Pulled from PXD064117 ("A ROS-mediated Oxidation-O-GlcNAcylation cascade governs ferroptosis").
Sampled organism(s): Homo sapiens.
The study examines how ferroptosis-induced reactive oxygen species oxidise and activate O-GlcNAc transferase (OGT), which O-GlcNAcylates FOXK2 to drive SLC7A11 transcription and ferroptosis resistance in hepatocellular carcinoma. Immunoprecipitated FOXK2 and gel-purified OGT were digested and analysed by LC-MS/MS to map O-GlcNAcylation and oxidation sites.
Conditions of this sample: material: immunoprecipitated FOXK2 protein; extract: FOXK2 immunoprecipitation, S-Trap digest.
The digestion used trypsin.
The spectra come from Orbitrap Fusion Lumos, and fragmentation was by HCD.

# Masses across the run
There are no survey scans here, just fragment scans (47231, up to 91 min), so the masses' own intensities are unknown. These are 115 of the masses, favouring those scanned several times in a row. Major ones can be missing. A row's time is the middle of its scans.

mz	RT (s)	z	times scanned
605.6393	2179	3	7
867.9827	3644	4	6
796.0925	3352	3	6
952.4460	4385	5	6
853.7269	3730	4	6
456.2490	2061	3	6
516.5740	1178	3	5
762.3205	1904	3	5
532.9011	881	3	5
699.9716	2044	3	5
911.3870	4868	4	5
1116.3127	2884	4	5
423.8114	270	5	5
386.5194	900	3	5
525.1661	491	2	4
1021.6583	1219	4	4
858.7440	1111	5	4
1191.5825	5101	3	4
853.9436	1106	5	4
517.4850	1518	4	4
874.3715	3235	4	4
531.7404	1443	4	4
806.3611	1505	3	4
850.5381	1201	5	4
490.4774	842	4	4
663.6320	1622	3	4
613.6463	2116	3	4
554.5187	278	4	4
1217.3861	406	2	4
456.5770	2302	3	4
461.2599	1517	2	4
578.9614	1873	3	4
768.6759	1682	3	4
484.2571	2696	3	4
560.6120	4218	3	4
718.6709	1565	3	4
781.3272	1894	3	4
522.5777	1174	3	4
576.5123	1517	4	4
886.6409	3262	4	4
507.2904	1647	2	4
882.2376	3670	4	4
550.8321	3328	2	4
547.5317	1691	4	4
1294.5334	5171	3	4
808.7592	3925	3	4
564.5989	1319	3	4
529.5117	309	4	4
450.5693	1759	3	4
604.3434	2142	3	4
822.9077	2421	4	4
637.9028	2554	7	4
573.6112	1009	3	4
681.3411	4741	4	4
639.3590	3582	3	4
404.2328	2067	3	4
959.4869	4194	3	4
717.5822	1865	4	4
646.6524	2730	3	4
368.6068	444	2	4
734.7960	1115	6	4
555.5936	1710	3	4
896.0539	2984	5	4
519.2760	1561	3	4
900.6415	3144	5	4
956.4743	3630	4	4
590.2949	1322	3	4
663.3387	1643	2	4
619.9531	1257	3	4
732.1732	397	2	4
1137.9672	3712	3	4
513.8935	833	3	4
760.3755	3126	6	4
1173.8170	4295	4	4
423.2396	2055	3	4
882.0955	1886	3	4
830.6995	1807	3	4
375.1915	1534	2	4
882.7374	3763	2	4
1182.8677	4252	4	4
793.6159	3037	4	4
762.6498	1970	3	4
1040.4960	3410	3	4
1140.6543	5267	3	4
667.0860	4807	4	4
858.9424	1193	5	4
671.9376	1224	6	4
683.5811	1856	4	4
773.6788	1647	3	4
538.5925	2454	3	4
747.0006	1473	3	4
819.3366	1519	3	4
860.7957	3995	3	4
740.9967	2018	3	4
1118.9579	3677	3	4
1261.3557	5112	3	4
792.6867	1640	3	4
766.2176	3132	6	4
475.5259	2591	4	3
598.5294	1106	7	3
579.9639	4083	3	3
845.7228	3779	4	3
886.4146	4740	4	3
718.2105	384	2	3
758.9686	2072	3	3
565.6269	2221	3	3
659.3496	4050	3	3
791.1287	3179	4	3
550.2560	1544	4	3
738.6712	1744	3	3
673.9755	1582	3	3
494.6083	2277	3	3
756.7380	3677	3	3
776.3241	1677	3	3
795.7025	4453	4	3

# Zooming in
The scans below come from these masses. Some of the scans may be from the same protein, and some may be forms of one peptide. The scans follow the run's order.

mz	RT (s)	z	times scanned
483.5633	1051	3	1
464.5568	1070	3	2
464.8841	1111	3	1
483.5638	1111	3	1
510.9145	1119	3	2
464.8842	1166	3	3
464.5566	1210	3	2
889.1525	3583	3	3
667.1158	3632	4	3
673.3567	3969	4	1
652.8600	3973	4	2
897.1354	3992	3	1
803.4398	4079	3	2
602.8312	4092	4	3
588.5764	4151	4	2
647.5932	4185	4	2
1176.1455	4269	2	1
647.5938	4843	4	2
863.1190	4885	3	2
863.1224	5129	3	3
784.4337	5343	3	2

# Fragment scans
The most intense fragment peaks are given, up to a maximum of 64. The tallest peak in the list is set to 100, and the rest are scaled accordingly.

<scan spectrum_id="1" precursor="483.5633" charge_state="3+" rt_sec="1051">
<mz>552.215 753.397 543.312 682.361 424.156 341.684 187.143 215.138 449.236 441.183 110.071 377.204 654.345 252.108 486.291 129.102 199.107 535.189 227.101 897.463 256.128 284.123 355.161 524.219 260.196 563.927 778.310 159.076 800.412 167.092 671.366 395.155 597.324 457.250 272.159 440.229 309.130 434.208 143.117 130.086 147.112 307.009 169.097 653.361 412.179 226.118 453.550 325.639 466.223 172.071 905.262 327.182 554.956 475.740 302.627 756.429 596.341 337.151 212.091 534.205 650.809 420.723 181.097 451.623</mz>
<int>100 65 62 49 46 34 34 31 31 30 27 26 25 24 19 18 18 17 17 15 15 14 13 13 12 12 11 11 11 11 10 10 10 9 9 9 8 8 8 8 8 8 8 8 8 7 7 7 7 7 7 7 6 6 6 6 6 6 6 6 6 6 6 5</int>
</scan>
Interpretation: HNGDQPEQPE[Carbamidomethyl]LK
Match confidence: 0.75
Fragment assignments: 147.112 y1; 260.196 y2; 543.312 y4; 272.159 y4++; 671.366 y5; 800.412 y6; 897.463 y7; 449.236 y7++; 252.108 b2; 309.130 b3; 424.156 b4; 552.215 b5; 778.310 b7; 129.102 y1-H2O; 130.086 y1-NH3; 653.361 y5-H2O; 654.345 y5-NH3; 327.182 y5-H2O++; 440.229 y7-H2O++; 534.205 b5-H2O; 535.189 b5-NH3; 524.219 a5; 172.071 int. NG; 199.107 int. PE-CO; 226.118 int. QP; 227.101 int. PE; 256.128 int. PE[Carbamidomethyl]-CO; 284.123 int. PE[Carbamidomethyl]; 337.151 int. QPE-H2O; 355.161 int. QPE; 412.179 int. QPE[Carbamidomethyl]; 110.071 imm(H)

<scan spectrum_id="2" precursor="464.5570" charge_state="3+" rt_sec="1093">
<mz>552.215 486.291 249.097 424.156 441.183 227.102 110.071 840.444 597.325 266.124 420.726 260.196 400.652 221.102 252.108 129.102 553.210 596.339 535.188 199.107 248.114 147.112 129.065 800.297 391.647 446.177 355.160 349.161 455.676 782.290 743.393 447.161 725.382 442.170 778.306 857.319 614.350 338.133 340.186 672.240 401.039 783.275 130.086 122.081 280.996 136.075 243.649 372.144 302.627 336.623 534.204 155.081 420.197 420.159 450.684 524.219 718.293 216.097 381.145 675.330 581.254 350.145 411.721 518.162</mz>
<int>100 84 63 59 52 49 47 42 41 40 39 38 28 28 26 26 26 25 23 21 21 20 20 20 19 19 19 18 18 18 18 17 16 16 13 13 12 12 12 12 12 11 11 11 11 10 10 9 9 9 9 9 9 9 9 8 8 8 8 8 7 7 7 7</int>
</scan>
Interpretation: HNGDQPEQPELK
Match confidence: 0.99
Fragment assignments: 147.112 y1; 260.196 y2; 486.291 y4; 243.649 y4++; 614.350 y5; 743.393 y6; 840.444 y7; 420.726 y7++; 252.108 b2; 424.156 b4; 552.215 b5; 778.306 b7; 129.102 y1-H2O; 130.086 y1-NH3; 596.339 y5-H2O; 597.325 y5-NH3; 725.382 y6-H2O; 411.721 y7-H2O++; 534.204 b5-H2O; 535.188 b5-NH3; 381.145 b7-NH3++; 524.219 a5; 199.107 int. PE-CO; 227.102 int. PE; 340.186 int. PEL; 355.160 int. QPE; 581.254 int. PEQPE; 110.071 imm(H)

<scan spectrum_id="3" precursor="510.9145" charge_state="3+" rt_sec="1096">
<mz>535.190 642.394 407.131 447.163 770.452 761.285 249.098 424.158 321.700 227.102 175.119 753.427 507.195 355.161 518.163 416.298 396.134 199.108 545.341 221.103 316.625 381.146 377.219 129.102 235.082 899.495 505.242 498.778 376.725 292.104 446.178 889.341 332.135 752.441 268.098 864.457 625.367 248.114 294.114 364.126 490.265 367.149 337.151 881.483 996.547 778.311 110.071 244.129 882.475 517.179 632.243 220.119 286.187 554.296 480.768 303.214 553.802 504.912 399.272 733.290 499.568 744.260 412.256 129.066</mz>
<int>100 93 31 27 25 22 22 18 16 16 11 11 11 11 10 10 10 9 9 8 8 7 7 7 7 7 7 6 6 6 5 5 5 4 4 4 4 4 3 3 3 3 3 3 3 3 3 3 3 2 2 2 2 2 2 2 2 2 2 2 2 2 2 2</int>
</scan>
Interpretation: HN[Ammonia-loss]GDQPEQPELKR
Match confidence: 0.60
Close rivals: HNGDQ[Ammonia-loss]PEQPELKR (prob. 0.10)
Fragment assignments, taking the likeliest candidate: 175.119 y1; 303.214 y2; 416.298 y3; 545.341 y4; 642.394 y5; 321.700 y5++; 770.452 y6; 899.495 y7; 996.547 y8; 498.778 y8++; 235.082 b2; 292.104 b3; 407.131 b4; 535.190 b5; 268.098 b5++; 632.243 b6; 316.625 b6++; 761.285 b7; 381.146 b7++; 889.341 b8; 286.187 y2-NH3; 399.272 y3-NH3; 625.367 y5-NH3; 752.441 y6-H2O; 753.427 y6-NH3; 376.725 y6-H2O++; 377.219 y6-NH3++; 881.483 y7-H2O; 882.475 y7-NH3; 490.265 y8-NH3++; 553.802 y9-H2O++; 554.296 y9-NH3++; 517.179 b5-H2O; 518.163 b5-NH3; 744.260 b7-NH3; 507.195 a5; 733.290 a7; 504.912 prec-H2O+++; 505.242 prec-NH3+++; 199.108 int. PE-CO; 227.102 int. PE; 337.151 int. QPE-H2O; 355.161 int. QPE; 110.071 imm(H)

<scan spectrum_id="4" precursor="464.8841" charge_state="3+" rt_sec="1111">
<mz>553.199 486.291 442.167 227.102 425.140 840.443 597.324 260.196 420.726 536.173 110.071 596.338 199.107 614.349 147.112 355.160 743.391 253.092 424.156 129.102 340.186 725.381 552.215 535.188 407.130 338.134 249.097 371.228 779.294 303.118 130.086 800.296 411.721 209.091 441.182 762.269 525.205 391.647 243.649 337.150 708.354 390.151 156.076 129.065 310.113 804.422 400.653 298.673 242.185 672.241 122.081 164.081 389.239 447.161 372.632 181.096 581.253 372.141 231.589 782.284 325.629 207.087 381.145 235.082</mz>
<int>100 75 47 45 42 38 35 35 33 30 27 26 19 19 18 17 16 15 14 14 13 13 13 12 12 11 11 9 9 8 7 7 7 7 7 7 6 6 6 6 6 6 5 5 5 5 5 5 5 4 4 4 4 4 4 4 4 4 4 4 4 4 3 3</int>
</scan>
Relative to scan 2, the neutral mass is about 0.98 Da heavier. Shared peaks include that scan's y1, y2, y4, y4++, y5, y6, y7 and y7++. Shifted by that mass: scan 2's b2 to 253.092, b4 to 425.140, b5 to 553.199, b7 to 779.294.
Interpretation: HN[Deamidated]GDQPEQPELK
Match confidence: 0.98
Fragment assignments: 147.112 y1; 260.196 y2; 389.239 y3; 486.291 y4; 243.649 y4++; 614.349 y5; 743.391 y6; 840.443 y7; 420.726 y7++; 253.092 b2; 310.113 b3; 425.140 b4; 553.199 b5; 325.629 b6++; 779.294 b7; 390.151 b7++; 129.102 y1-H2O; 130.086 y1-NH3; 242.185 y2-H2O; 371.228 y3-H2O; 596.338 y5-H2O; 597.324 y5-NH3; 298.673 y5-H2O++; 725.381 y6-H2O; 411.721 y7-H2O++; 235.082 b2-H2O; 407.130 b4-H2O; 535.188 b5-H2O; 536.173 b5-NH3; 762.269 b7-NH3; 381.145 b7-H2O++; 525.205 a5; 199.107 int. PE-CO; 209.091 int. PE-H2O; 227.102 int. PE; 337.150 int. QPE-H2O; 340.186 int. PEL; 355.160 int. QPE; 581.253 int. PEQPE; 110.071 imm(H)

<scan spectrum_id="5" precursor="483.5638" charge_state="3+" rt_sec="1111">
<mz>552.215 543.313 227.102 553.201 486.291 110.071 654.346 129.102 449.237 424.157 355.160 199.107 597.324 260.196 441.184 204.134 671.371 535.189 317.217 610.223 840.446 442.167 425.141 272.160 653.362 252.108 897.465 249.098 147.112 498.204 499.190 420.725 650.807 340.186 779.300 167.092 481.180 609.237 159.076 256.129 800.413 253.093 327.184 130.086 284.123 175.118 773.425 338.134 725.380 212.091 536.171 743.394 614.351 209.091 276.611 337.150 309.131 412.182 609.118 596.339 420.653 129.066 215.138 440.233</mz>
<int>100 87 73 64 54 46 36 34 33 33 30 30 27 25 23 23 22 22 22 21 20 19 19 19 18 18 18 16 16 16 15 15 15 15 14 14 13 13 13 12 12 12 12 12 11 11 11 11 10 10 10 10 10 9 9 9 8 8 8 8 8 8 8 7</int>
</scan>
Interpretation: HNGDQPEQPE[Carbamidomethyl]LK
Match confidence: 0.40
Close rivals: HNGDQPE[Carbamidomethyl]QPELK (prob. 0.20)
Fragment assignments, taking the likeliest candidate: 147.112 y1; 260.196 y2; 543.313 y4; 272.160 y4++; 671.371 y5; 800.413 y6; 897.465 y7; 449.237 y7++; 252.108 b2; 309.131 b3; 424.157 b4; 552.215 b5; 276.611 b5++; 129.102 y1-H2O; 130.086 y1-NH3; 653.362 y5-H2O; 654.346 y5-NH3; 327.184 y5-H2O++; 440.233 y7-H2O++; 535.189 b5-NH3; 199.107 int. PE-CO; 209.091 int. PE-H2O; 227.102 int. PE; 256.129 int. PE[Carbamidomethyl]-CO; 284.123 int. PE[Carbamidomethyl]; 337.150 int. QPE-H2O; 355.160 int. QPE; 412.182 int. QPE[Carbamidomethyl]; 110.071 imm(H)

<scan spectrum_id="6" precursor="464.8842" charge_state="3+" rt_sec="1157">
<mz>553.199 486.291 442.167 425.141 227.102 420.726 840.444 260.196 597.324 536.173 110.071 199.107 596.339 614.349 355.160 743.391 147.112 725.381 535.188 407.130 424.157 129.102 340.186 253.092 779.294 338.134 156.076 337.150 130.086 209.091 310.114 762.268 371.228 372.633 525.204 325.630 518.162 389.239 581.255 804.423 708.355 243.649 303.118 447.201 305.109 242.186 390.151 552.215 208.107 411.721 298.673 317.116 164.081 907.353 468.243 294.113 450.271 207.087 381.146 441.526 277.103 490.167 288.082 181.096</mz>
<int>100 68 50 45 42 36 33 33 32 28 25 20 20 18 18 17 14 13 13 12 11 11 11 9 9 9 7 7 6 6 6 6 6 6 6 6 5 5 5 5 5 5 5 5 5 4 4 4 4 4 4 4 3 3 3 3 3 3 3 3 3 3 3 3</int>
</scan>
The same precursor as scan 4. Shared peaks include that scan's y2, y3, y4, y4++, y5, y6, y7 and y7++.
Interpretation: HN[Deamidated]GDQPEQPELK
Match confidence: 0.98
Fragment assignments: 147.112 y1; 260.196 y2; 389.239 y3; 486.291 y4; 243.649 y4++; 614.349 y5; 743.391 y6; 840.444 y7; 420.726 y7++; 253.092 b2; 310.114 b3; 425.141 b4; 553.199 b5; 277.103 b5++; 325.630 b6++; 779.294 b7; 390.151 b7++; 907.353 b8; 129.102 y1-H2O; 130.086 y1-NH3; 242.186 y2-H2O; 371.228 y3-H2O; 596.339 y5-H2O; 597.324 y5-NH3; 298.673 y5-H2O++; 725.381 y6-H2O; 411.721 y7-H2O++; 407.130 b4-H2O; 535.188 b5-H2O; 536.173 b5-NH3; 317.116 b6-NH3++; 762.268 b7-NH3; 381.146 b7-H2O++; 525.204 a5; 199.107 int. PE-CO; 209.091 int. PE-H2O; 227.102 int. PE; 288.082 int. N[Deamidated]GD; 337.150 int. QPE-H2O; 340.186 int. PEL; 355.160 int. QPE; 468.243 int. QPEL; 581.255 int. PEQPE; 110.071 imm(H)

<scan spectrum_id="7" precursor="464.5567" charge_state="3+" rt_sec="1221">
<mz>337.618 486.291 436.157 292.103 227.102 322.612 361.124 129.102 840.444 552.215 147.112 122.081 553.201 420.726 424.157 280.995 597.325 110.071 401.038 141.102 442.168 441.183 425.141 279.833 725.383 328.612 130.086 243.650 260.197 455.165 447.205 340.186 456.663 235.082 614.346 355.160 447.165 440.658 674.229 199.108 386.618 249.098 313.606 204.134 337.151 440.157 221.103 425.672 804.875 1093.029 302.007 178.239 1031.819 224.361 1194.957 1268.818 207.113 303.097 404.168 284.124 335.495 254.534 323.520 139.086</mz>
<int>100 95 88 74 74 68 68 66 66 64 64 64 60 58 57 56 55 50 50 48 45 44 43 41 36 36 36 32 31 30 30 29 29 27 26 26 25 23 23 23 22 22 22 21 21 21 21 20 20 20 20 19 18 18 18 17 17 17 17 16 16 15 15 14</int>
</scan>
Same precursor as scan 2, but 2 min later. Recurring here: scan 2's b5, y1, y2, y4, y4++, y5, y7 and y7++.
Interpretation: HNGDQPEQPELK
Match confidence: 0.99
Fragment assignments: 147.112 y1; 260.197 y2; 486.291 y4; 243.650 y4++; 614.346 y5; 840.444 y7; 420.726 y7++; 424.157 b4; 552.215 b5; 129.102 y1-H2O; 130.086 y1-NH3; 597.325 y5-NH3; 725.383 y6-H2O; 235.082 b2-NH3; 292.103 b3-NH3; 337.151 int. QPE-H2O; 340.186 int. PEL; 355.160 int. QPE; 110.071 imm(H)

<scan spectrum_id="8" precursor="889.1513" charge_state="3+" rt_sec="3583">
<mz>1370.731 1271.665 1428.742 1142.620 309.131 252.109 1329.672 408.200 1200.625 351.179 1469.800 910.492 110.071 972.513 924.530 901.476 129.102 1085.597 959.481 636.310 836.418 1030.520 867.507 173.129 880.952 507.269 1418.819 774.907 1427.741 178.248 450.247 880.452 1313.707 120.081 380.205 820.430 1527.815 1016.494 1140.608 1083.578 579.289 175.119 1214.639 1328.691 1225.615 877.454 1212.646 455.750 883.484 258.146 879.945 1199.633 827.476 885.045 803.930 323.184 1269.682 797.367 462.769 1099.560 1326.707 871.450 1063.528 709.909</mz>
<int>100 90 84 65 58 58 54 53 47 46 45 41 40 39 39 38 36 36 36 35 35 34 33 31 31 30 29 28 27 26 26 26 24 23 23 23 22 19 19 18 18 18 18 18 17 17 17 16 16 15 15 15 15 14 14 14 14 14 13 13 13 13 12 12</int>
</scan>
Interpretation: none found

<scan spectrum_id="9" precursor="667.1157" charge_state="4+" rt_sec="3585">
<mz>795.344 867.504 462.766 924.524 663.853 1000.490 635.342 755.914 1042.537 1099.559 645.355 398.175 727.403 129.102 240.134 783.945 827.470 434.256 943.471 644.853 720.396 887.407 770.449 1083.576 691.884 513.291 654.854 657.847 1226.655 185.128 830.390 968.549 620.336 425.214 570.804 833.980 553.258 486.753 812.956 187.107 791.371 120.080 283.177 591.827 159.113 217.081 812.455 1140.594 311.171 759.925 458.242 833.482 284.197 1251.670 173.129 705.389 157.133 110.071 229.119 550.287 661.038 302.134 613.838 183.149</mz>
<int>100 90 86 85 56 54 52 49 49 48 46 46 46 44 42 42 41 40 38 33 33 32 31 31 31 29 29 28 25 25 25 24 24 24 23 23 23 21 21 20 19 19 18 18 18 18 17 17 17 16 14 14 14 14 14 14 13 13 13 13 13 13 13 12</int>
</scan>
Interpretation: IKTEDGE[Carbamidomethyl]GIVIALSVDTPPAAVREK
Match confidence: 0.20
Close rivals: IKTED[Carbamidomethyl]GEGIVIALSVDTPPAAVREK (prob. 0.20); IKTE[Carbamidomethyl]DGEGIVIALSVDTPPAAVREK (prob. 0.20); IK[Carbamidomethyl]TEDGEGIVIALSVDTPPAAVREK (prob. 0.05)
Fragment assignments, taking the likeliest candidate: 770.449 y7; 867.504 y8; 434.256 y8++; 968.549 y9; 1083.576 y10; 591.827 y11++; 635.342 y12++; 691.884 y13++; 727.403 y14++; 783.945 y15++; 833.482 y16++; 830.390 b7; 887.407 b8; 1000.490 b9; 1099.559 b10; 550.287 b10++; 129.102 y1-H2O; 1251.670 y12-H2O; 240.134 int. PAA; 284.197 int. VIA; 302.134 int. SVD; 833.980 y16++ iso1

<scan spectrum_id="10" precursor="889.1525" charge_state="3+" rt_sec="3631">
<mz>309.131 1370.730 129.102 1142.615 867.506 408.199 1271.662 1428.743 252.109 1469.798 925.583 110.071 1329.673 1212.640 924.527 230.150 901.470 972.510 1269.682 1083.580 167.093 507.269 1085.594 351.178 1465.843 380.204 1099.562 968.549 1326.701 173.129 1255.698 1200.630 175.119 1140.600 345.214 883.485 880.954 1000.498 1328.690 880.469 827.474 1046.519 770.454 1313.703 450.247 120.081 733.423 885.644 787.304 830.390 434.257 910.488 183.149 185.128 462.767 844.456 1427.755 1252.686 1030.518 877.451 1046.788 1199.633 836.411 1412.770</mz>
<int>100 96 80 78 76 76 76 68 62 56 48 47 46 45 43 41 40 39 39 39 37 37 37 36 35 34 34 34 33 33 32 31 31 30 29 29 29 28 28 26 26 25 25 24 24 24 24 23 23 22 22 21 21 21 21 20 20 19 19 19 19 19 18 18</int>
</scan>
Interpretation: IKTEDGE[Carbamidomethyl]GIVIALSVDTPPAAVREK
Match confidence: 0.10
Close rivals: IKTED[Carbamidomethyl]GEGIVIALSVDTPPAAVREK (prob. 0.10); IKTE[Carbamidomethyl]DGEGIVIALSVDTPPAAVREK (prob. 0.10); [Carbamidomethyl]-IKTEDGEGIVIALSVDTPPAAVREK (prob. 0.05)
Fragment assignments, taking the likeliest candidate: 770.454 y7; 867.506 y8; 434.257 y8++; 968.549 y9; 1083.580 y10; 1269.682 y12; 830.390 b7; 1000.498 b9; 1099.562 b10; 1212.640 b11; 129.102 y1-H2O; 883.485 prec-NH3+++

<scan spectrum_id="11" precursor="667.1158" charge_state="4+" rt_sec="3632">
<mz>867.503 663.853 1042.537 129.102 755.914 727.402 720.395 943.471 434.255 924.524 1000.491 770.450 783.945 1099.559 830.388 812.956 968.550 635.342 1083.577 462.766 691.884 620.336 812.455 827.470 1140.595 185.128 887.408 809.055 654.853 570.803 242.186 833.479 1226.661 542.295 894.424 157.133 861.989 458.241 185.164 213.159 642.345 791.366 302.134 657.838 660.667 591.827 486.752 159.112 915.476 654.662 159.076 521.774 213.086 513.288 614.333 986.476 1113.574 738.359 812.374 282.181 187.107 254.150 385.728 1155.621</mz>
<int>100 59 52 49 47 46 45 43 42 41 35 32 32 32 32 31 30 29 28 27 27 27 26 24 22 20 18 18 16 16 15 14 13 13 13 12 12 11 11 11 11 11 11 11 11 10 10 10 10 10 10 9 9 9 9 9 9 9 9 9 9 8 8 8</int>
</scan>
Interpretation: IKTEDGEGIVIALSVD[Carbamidomethyl]TPPAAVREK
Match confidence: 0.55
Fragment assignments: 770.450 y7; 385.728 y7++; 867.503 y8; 434.255 y8++; 968.550 y9; 1140.595 y10; 570.803 y10++; 620.336 y11++; 663.853 y12++; 720.395 y13++; 755.914 y14++; 812.455 y15++; 861.989 y16++; 242.186 b2; 830.388 b8; 943.471 b9; 1042.537 b10; 521.774 b10++; 1155.621 b11; 1226.661 b12; 129.102 y1-H2O; 654.853 y12-H2O++; 812.374 b8-H2O; 915.476 a9; 157.133 int. IA-CO; 159.112 int. SV-CO; 185.128 int. IA; 185.164 int. IV-CO; 187.107 int. SV; 213.159 int. IV; 812.956 y15++ iso1

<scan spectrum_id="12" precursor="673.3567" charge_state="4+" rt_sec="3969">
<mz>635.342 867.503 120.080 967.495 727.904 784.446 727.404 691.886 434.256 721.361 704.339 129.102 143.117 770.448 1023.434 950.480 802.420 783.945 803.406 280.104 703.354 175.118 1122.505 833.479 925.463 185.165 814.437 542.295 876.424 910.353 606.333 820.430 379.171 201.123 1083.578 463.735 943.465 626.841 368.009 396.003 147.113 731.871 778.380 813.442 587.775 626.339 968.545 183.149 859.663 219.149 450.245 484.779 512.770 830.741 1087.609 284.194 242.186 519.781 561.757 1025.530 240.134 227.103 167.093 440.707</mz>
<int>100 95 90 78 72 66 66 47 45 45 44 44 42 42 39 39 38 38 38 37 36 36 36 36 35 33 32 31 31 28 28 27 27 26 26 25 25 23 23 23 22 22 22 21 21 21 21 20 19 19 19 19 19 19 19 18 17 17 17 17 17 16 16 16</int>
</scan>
Interpretation: IKT[Phospho]EDGEGIVIALSVDTPPAAVREK with an M+2 precursor
Match confidence: 0.99
Fragment assignments: 147.113 y1; 770.448 y7; 867.503 y8; 434.256 y8++; 968.545 y9; 484.779 y9++; 1083.578 y10; 542.295 y10++; 635.342 y12++; 691.886 y13++; 727.404 y14++; 783.945 y15++; 833.479 y16++; 242.186 b2; 910.353 b8; 1023.434 b9; 1122.505 b10; 561.757 b10++; 803.406 b15++; 129.102 y1-H2O; 626.339 y12-H2O++; 925.463 b9-H3PO4; 512.770 b10-H3PO4++; 201.123 int. LS; 240.134 int. PAA; 284.194 int. VIA; 626.841 y12-H2O++ iso1; 727.904 y14++ iso1; 784.446 y15++ iso1

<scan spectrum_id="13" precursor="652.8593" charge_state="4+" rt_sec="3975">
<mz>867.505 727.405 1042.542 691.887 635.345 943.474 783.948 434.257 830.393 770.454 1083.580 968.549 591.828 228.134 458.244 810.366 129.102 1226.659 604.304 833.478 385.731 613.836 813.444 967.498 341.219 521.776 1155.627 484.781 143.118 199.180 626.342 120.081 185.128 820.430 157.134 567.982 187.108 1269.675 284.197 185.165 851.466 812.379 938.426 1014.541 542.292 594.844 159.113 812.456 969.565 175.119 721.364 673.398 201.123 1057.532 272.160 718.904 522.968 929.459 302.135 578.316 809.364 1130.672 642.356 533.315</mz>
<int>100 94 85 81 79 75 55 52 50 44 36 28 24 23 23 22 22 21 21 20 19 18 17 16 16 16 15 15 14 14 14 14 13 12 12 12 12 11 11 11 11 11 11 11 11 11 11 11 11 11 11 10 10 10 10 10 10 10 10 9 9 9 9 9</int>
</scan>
Interpretation: IKTEDGEGIVIALSVDTPPAAVREK
Match confidence: 0.99
Fragment assignments: 673.398 y6; 770.454 y7; 385.731 y7++; 867.505 y8; 434.257 y8++; 968.549 y9; 484.781 y9++; 1083.580 y10; 542.292 y10++; 591.828 y11++; 1269.675 y12; 635.345 y12++; 691.887 y13++; 727.405 y14++; 783.948 y15++; 522.968 y15+++; 833.478 y16++; 830.393 b8; 943.474 b9; 1042.542 b10; 521.776 b10++; 1155.627 b11; 578.316 b11++; 1226.659 b12; 613.836 b12++; 129.102 y1-H2O; 626.342 y12-H2O++; 812.379 b8-H2O; 157.134 int. IA-CO; 159.113 int. SV-CO; 185.128 int. IA; 187.108 int. SV; 201.123 int. LS; 272.160 int. ALS; 284.197 int. VIA; 302.135 int. SVD

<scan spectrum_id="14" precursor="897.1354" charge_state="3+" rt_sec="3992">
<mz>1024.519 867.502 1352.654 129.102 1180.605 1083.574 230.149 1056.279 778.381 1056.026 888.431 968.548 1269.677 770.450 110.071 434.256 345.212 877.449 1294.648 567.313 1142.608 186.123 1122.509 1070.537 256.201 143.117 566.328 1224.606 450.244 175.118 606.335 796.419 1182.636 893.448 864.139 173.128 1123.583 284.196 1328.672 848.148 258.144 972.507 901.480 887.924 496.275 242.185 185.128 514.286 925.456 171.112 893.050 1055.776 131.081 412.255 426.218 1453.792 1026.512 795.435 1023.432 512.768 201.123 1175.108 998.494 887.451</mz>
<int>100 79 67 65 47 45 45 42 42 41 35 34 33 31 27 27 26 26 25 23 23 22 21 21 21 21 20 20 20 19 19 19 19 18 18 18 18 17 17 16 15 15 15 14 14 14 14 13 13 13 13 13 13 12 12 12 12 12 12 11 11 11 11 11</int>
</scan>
Interpretation: IKT[Phospho]EDGEGIVIALSVDTPPAAVREK with an M+1 precursor
Match confidence: 0.90
Fragment assignments: 770.450 y7; 867.502 y8; 434.256 y8++; 968.548 y9; 1083.574 y10; 1182.636 y11; 1269.677 y12; 1453.792 y14; 242.185 b2; 1023.432 b9; 1122.509 b10; 129.102 y1-H2O; 258.144 y2-H2O; 1175.108 y23-H3PO4++; 925.456 b9-H3PO4; 1024.519 b10-H3PO4; 512.768 b10-H3PO4++; 1070.537 b21-H2O++; 864.139 prec-H3PO4+++; 284.196 int. VIA

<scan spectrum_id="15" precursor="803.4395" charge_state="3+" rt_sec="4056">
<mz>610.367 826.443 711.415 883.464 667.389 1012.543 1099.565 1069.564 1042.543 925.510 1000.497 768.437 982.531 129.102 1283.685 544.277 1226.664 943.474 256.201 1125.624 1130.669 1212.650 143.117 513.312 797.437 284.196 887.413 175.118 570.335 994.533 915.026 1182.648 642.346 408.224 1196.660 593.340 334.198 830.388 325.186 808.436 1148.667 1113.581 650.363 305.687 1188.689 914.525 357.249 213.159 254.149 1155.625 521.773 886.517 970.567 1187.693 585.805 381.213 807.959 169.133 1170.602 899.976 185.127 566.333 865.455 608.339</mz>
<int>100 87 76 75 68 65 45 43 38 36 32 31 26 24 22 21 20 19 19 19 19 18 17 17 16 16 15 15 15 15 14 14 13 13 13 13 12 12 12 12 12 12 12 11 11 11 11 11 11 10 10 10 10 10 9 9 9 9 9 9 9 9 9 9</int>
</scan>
Interpretation: unknown

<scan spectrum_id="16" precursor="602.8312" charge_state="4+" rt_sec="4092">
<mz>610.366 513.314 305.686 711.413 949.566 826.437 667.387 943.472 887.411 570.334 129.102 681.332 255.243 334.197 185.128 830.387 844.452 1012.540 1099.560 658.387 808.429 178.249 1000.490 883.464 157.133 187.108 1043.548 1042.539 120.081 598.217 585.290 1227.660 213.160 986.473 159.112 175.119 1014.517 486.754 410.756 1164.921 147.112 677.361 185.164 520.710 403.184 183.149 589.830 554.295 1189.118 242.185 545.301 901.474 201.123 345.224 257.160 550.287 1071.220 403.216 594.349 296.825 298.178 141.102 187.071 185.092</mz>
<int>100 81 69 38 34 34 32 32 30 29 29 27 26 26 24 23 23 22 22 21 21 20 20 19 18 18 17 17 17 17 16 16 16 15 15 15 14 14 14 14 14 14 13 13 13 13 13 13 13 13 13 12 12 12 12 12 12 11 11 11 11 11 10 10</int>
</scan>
Interpretation: IKTED[Carbamidomethyl]GEGIVIALSVDTPPAAVR
Match confidence: 0.25
Close rivals: IKTEDGE[Carbamidomethyl]GIVIALSVDTPPAAVR (prob. 0.20); IKTE[Carbamidomethyl]DGEGIVIALSVDTPPAAVR (prob. 0.20)
Fragment assignments, taking the likeliest candidate: 175.119 y1; 345.224 y3; 513.314 y5; 257.160 y5++; 610.366 y6; 305.686 y6++; 711.413 y7; 826.437 y8; 1012.540 y10; 242.185 b2; 830.387 b7; 887.411 b8; 1000.490 b9; 1099.560 b10; 550.287 b10++; 808.429 y8-H2O; 589.830 y12-H2O++; 403.184 int. SVDT

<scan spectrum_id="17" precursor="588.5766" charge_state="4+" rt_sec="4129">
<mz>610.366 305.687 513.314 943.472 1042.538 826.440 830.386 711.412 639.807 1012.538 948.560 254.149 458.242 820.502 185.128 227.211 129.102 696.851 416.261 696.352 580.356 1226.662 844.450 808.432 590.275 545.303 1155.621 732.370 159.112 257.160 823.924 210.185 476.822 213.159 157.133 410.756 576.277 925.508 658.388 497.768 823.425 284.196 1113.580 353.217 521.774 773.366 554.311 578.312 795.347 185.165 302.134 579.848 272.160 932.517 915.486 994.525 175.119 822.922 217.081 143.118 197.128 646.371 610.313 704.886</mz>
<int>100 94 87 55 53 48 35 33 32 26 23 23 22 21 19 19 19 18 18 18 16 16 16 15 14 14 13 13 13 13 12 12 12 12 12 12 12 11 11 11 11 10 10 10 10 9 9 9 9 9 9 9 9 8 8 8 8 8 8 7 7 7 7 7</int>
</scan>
Relative to scan 13, the neutral mass is about 257.13 Da lighter. Recurring here: scan 13's b8, b9, b10, b10++, b11, b11++ and b12. Moved by the same mass, divided by the ion's charge: that scan's y6 to 416.261 (y4 here), y7 to 513.314 (y5 here), y7++ to 257.160 (y5++ here), y8 to 610.366 (y6 here), y8++ to 305.687 (y6++ here).
Interpretation: IKTEDGEGIVIALSVDTPPAAVR
Match confidence: 0.99
Fragment assignments: 175.119 y1; 416.261 y4; 513.314 y5; 257.160 y5++; 610.366 y6; 305.687 y6++; 711.412 y7; 826.440 y8; 925.508 y9; 1012.538 y10; 773.366 b7; 830.386 b8; 943.472 b9; 1042.538 b10; 521.774 b10++; 1155.621 b11; 578.312 b11++; 1226.662 b12; 808.432 y8-H2O; 994.525 y10-H2O; 497.768 y10-H2O++; 554.311 y11-H2O++; 646.371 y13-H2O++; 704.886 b14-H2O++; 157.133 int. IA-CO; 185.128 int. IA; 185.165 int. IV-CO; 213.159 int. IV; 217.081 int. DT; 254.149 int. ALS-H2O; 272.160 int. ALS; 284.196 int. VIA; 302.134 int. SVD

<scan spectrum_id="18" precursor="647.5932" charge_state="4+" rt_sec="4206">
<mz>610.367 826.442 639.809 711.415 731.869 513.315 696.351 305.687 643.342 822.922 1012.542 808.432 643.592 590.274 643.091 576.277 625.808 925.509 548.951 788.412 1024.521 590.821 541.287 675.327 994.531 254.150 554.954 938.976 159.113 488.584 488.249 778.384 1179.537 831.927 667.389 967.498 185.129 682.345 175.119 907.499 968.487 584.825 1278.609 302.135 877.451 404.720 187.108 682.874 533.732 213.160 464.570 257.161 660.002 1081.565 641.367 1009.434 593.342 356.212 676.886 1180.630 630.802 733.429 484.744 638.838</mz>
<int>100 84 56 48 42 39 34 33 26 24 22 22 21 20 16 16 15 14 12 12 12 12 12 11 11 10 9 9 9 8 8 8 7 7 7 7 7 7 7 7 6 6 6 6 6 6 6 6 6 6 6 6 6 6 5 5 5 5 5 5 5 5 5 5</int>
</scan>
Relative to scan 17, this peptide measures about 236.07 Da heavier. The peaks in common include scan 17's y5, y5++, y6, y6++, y7, y8, y9 and y10. Shifted by that mass, divided by the ion's charge: scan 17's b7 to 1009.434 (b8 here), b9 to 1179.537 (b10 here), b10 to 1278.609 (b11 here), b10++ to 639.809 (b11++ here), b11++ to 696.351 (b12++ here).
Interpretation: RIKT[Phospho]EDGEGIVIALSVDTPPAAVR
Match confidence: 0.90
Fragment assignments: 175.119 y1; 513.315 y5; 257.161 y5++; 610.367 y6; 305.687 y6++; 711.415 y7; 356.212 y7++; 826.442 y8; 925.509 y9; 1012.542 y10; 1009.434 b8; 533.732 b9++; 1179.537 b10; 590.274 b10++; 1278.609 b11; 639.809 b11++; 696.351 b12++; 464.570 b12+++; 731.869 b13++; 488.249 b13+++; 788.412 b14++; 831.927 b15++; 554.954 b15+++; 938.976 b17++; 660.002 b18+++; 593.342 y6-NH3; 808.432 y8-H2O; 404.720 y8-H2O++; 907.499 y9-H2O; 994.531 y10-H2O; 968.487 b9-H3PO4; 484.744 b9-H3PO4++; 1081.565 b10-H3PO4; 541.287 b10-H3PO4++; 1180.630 b11-H3PO4; 590.821 b11-H3PO4++; 630.802 b11-H2O++; 822.922 b15-H2O++; 643.091 prec-H2O++++; 643.342 prec-NH3++++; 159.113 int. SV-CO; 185.129 int. IA; 187.108 int. SV; 213.160 int. IV; 302.135 int. SVD; 488.584 b13+++ iso1; 643.592 prec-NH3++++ iso1

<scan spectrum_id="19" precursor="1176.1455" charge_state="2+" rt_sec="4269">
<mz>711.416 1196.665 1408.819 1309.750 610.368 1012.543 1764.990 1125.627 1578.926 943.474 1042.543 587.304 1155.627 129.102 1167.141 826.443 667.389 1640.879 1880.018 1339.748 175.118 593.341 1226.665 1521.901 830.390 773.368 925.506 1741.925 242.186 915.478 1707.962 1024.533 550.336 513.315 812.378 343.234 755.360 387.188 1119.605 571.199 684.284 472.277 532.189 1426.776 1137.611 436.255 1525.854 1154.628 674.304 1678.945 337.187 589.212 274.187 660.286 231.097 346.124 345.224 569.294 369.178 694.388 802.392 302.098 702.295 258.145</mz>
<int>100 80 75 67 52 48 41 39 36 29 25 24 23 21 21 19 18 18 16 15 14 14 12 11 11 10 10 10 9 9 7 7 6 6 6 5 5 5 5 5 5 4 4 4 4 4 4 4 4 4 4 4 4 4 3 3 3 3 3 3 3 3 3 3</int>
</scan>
The same neutral mass as scan 17, at another charge, but 2 min later. The peaks in common include scan 17's b12, y1, y5, y6, y7, y8, y9 and y10.
Interpretation: IKTEDGEGIVIALSVDTPPAAVR
Match confidence: 0.99
Fragment assignments: 175.118 y1; 274.187 y2; 345.224 y3; 513.315 y5; 610.368 y6; 711.416 y7; 826.443 y8; 925.506 y9; 1012.543 y10; 1125.627 y11; 1196.665 y12; 1309.750 y13; 1408.819 y14; 1521.901 y15; 1578.926 y16; 1707.962 y17; 1764.990 y18; 1880.018 y19; 1119.605 y22++; 242.186 b2; 343.234 b3; 472.277 b4; 587.304 b5; 773.368 b7; 830.390 b8; 943.474 b9; 1042.543 b10; 1155.627 b11; 1226.665 b12; 1339.748 b13; 1426.776 b14; 1525.854 b15; 1640.879 b16; 1741.925 b17; 593.341 y6-NH3; 694.388 y7-NH3; 569.294 b5-H2O; 755.360 b7-H2O; 812.378 b8-H2O; 1024.533 b10-H2O; 1137.611 b11-H2O; 802.392 a8; 915.478 a9; 1167.141 prec-H2O++; 231.097 int. TE; 302.098 int. EDG; 337.187 int. PPAA; 346.124 int. TED; 436.255 int. PPAAV

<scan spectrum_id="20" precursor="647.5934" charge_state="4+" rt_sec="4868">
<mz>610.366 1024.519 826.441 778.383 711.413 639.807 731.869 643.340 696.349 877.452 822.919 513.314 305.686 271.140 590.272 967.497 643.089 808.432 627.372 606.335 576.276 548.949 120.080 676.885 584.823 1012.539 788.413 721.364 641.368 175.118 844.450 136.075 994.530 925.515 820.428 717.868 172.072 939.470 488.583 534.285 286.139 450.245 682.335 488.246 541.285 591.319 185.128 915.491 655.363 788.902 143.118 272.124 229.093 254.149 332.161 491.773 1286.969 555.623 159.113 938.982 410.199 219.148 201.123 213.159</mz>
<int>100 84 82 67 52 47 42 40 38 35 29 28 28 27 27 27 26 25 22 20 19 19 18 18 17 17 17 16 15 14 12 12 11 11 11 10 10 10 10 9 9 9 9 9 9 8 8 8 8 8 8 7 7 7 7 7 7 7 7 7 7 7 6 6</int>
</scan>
Same precursor as scan 18, but 11 min later. The peaks in common include that scan's y1, y5, y6, y6++, y7, y8, y9 and y10.
Interpretation: RIKT[Phospho]EDGEGIVIALSVDTPPAAVR
Match confidence: 0.75
Fragment assignments: 175.118 y1; 513.314 y5; 610.366 y6; 305.686 y6++; 711.413 y7; 826.441 y8; 925.515 y9; 1012.539 y10; 590.272 b10++; 639.807 b11++; 696.349 b12++; 731.869 b13++; 488.246 b13+++; 788.413 b14++; 808.432 y8-H2O; 994.530 y10-H2O; 541.285 b10-H3PO4++; 822.919 b15-H2O++; 643.089 prec-H2O++++; 643.340 prec-NH3++++; 185.128 int. IA; 201.123 int. LS; 213.159 int. IV; 488.583 b13+++ iso1

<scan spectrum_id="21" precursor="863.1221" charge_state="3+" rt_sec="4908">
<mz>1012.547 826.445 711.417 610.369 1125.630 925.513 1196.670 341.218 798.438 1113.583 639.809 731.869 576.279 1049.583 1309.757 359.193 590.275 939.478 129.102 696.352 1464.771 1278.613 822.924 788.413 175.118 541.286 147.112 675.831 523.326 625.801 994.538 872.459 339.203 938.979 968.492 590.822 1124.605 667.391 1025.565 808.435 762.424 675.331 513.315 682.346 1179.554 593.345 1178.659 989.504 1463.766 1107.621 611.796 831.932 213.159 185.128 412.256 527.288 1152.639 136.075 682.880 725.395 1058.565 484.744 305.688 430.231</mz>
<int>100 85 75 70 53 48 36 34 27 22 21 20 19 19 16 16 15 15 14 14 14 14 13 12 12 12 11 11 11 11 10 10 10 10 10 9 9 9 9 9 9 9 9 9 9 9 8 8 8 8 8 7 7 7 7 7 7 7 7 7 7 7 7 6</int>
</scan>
The same neutral mass as scan 18, at another charge, but 12 min later. Shared peaks include that scan's y1, y5, y6, y6++, y7, y8, y9 and y10.
Interpretation: RIKT[Phospho]EDGEGIVIALSVDTPPAAVR
Match confidence: 0.90
Fragment assignments: 175.118 y1; 513.315 y5; 610.369 y6; 305.688 y6++; 711.417 y7; 826.445 y8; 925.513 y9; 1012.547 y10; 1125.630 y11; 1196.670 y12; 1309.757 y13; 1179.554 b10; 590.275 b10++; 1278.613 b11; 639.809 b11++; 696.352 b12++; 731.869 b13++; 788.413 b14++; 831.932 b15++; 938.979 b17++; 989.504 b18++; 593.345 y6-NH3; 808.435 y8-H2O; 994.538 y10-H2O; 1107.621 y11-H2O; 1178.659 y12-H2O; 725.395 b6-H3PO4; 968.492 b9-H3PO4; 484.744 b9-H3PO4++; 541.286 b10-H3PO4++; 590.822 b11-H3PO4++; 682.880 b13-H3PO4++; 822.924 b15-H2O++; 872.459 b16-H2O++; 185.128 int. IA; 213.159 int. IV; 339.203 int. PAAV; 939.478 b17++ iso1

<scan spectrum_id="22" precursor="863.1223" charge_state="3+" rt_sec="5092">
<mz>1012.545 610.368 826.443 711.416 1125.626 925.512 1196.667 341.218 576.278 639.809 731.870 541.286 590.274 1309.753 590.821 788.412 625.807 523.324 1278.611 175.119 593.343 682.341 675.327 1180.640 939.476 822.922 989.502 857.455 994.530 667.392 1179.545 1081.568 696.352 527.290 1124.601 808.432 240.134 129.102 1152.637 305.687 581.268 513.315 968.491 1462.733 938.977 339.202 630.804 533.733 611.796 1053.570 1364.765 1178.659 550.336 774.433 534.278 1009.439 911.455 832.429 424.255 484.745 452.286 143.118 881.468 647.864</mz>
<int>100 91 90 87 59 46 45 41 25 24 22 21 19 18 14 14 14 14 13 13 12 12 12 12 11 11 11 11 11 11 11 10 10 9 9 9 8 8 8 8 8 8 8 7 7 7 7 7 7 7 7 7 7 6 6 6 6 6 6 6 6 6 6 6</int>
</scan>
Same precursor as scan 21, but 3 min later. Recurring here: that scan's y6++, y7, y8, y9, y10, y11, y12 and y13.
Interpretation: RIKT[Phospho]EDGEGIVIALSVDTPPAAVR
Match confidence: 0.90
Fragment assignments: 175.119 y1; 513.315 y5; 610.368 y6; 305.687 y6++; 711.416 y7; 826.443 y8; 925.512 y9; 1012.545 y10; 1125.626 y11; 1196.667 y12; 1309.753 y13; 1009.439 b8; 533.733 b9++; 1179.545 b10; 590.274 b10++; 1278.611 b11; 639.809 b11++; 696.352 b12++; 1462.733 b13; 731.870 b13++; 788.412 b14++; 881.468 b16++; 938.977 b17++; 989.502 b18++; 593.343 y6-NH3; 808.432 y8-H2O; 994.530 y10-H2O; 1178.659 y12-H2O; 911.455 b8-H3PO4; 484.745 b9-H3PO4++; 1081.568 b10-H3PO4; 541.286 b10-H3PO4++; 581.268 b10-H2O++; 1180.640 b11-H3PO4; 590.821 b11-H3PO4++; 630.804 b11-H2O++; 1364.765 b13-H3PO4; 822.922 b15-H2O++; 857.455 prec-NH3+++; 240.134 int. PAA; 339.202 int. PAAV; 939.476 b17++ iso1

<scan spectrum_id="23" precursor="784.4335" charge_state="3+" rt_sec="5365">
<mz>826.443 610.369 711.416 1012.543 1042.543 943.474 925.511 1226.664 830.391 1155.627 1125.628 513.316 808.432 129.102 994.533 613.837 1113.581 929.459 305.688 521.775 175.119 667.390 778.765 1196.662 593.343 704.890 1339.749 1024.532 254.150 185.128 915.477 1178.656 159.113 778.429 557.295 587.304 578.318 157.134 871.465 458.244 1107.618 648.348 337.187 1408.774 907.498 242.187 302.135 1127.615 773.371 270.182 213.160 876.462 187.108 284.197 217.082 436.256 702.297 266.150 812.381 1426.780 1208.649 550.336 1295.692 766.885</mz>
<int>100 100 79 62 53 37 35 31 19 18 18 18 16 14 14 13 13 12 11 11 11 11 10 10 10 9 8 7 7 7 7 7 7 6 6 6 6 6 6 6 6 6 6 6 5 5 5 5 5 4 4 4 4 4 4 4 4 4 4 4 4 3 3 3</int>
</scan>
Same neutral mass as scan 17, in a different charge state, but 21 min later. The peaks in common include that scan's y1, y5, y6, y6++, y7, y8, y9 and y10.
Interpretation: IKTEDGEGIVIALSVDTPPAAVR
Match confidence: 0.99
Fragment assignments: 175.119 y1; 513.316 y5; 610.369 y6; 305.688 y6++; 711.416 y7; 826.443 y8; 925.511 y9; 1012.543 y10; 1125.628 y11; 1196.662 y12; 242.187 b2; 587.304 b5; 773.371 b7; 830.391 b8; 943.474 b9; 1042.543 b10; 521.775 b10++; 1155.627 b11; 578.318 b11++; 1226.664 b12; 613.837 b12++; 1339.749 b13; 1426.780 b14; 871.465 b17++; 593.343 y6-NH3; 808.432 y8-H2O; 907.498 y9-H2O; 994.533 y10-H2O; 1107.618 y11-H2O; 1178.656 y12-H2O; 812.381 b8-H2O; 1024.532 b10-H2O; 1208.649 b12-H2O; 1408.774 b14-H2O; 704.890 b14-H2O++; 915.477 a9; 778.429 prec-H2O+++; 778.765 prec-NH3+++; 157.134 int. IA-CO; 159.113 int. SV-CO; 185.128 int. IA; 187.108 int. SV; 213.160 int. IV; 217.082 int. DT; 266.150 int. PPA; 270.182 int. GIV; 284.197 int. VIA; 302.135 int. SVD; 337.187 int. PPAA; 436.256 int. PPAAV

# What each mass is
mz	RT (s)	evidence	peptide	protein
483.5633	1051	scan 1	HNGDQPEQPE[Carbamidomethyl]LK (uncertain)	FOXK2, if the peptide is right
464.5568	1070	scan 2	HNGDQPEQPELK	FOXK2
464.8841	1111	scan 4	HN[Deamidated]GDQPEQPELK	FOXK2
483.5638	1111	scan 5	HNGDQPEQPE[Carbamidomethyl]LK (only a guess)	FOXK2, if the peptide is right
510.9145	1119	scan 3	HN[Ammonia-loss]GDQPEQPELKR (uncertain)	FOXK2, if the peptide is right
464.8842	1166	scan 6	HN[Deamidated]GDQPEQPELK	FOXK2
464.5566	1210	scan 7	HNGDQPEQPELK	FOXK2
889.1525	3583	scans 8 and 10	IKTEDGE[Carbamidomethyl]GIVIALSVDTPPAAVREK (only a guess)	FOXK2, if the peptide is right
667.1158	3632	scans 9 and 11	IKTEDGEGIVIALSVD[Carbamidomethyl]TPPAAVREK (uncertain)	FOXK2, if the peptide is right
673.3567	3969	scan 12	IKT[Phospho]EDGEGIVIALSVDTPPAAVREK with an M+2 precursor	FOXK2
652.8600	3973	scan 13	IKTEDGEGIVIALSVDTPPAAVREK	FOXK2
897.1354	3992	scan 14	IKT[Phospho]EDGEGIVIALSVDTPPAAVREK with an M+1 precursor	FOXK2
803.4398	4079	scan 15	unlabelled	-
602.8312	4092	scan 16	IKTED[Carbamidomethyl]GEGIVIALSVDTPPAAVR (only a guess)	FOXK2, if the peptide is right
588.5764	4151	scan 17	IKTEDGEGIVIALSVDTPPAAVR	FOXK2
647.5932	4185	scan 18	RIKT[Phospho]EDGEGIVIALSVDTPPAAVR	FOXK2
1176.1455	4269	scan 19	IKTEDGEGIVIALSVDTPPAAVR	FOXK2
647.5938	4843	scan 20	RIKT[Phospho]EDGEGIVIALSVDTPPAAVR (uncertain)	FOXK2, if the peptide is right
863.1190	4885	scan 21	RIKT[Phospho]EDGEGIVIALSVDTPPAAVR	FOXK2
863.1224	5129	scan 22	RIKT[Phospho]EDGEGIVIALSVDTPPAAVR	FOXK2
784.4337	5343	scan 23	IKTEDGEGIVIALSVDTPPAAVR	FOXK2

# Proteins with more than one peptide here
- Scans 2, 4, 6, 7, 12, 13, 14, 17, 18, 19, 21, 22 and 23: 4 peptides of Forkhead box protein K2 (FOXK2, Q01167). These scans cover residues 619-656 of its 660 residues. Scans 1, 3, 5, 9, 10, 11, 16 and 20 may belong here too.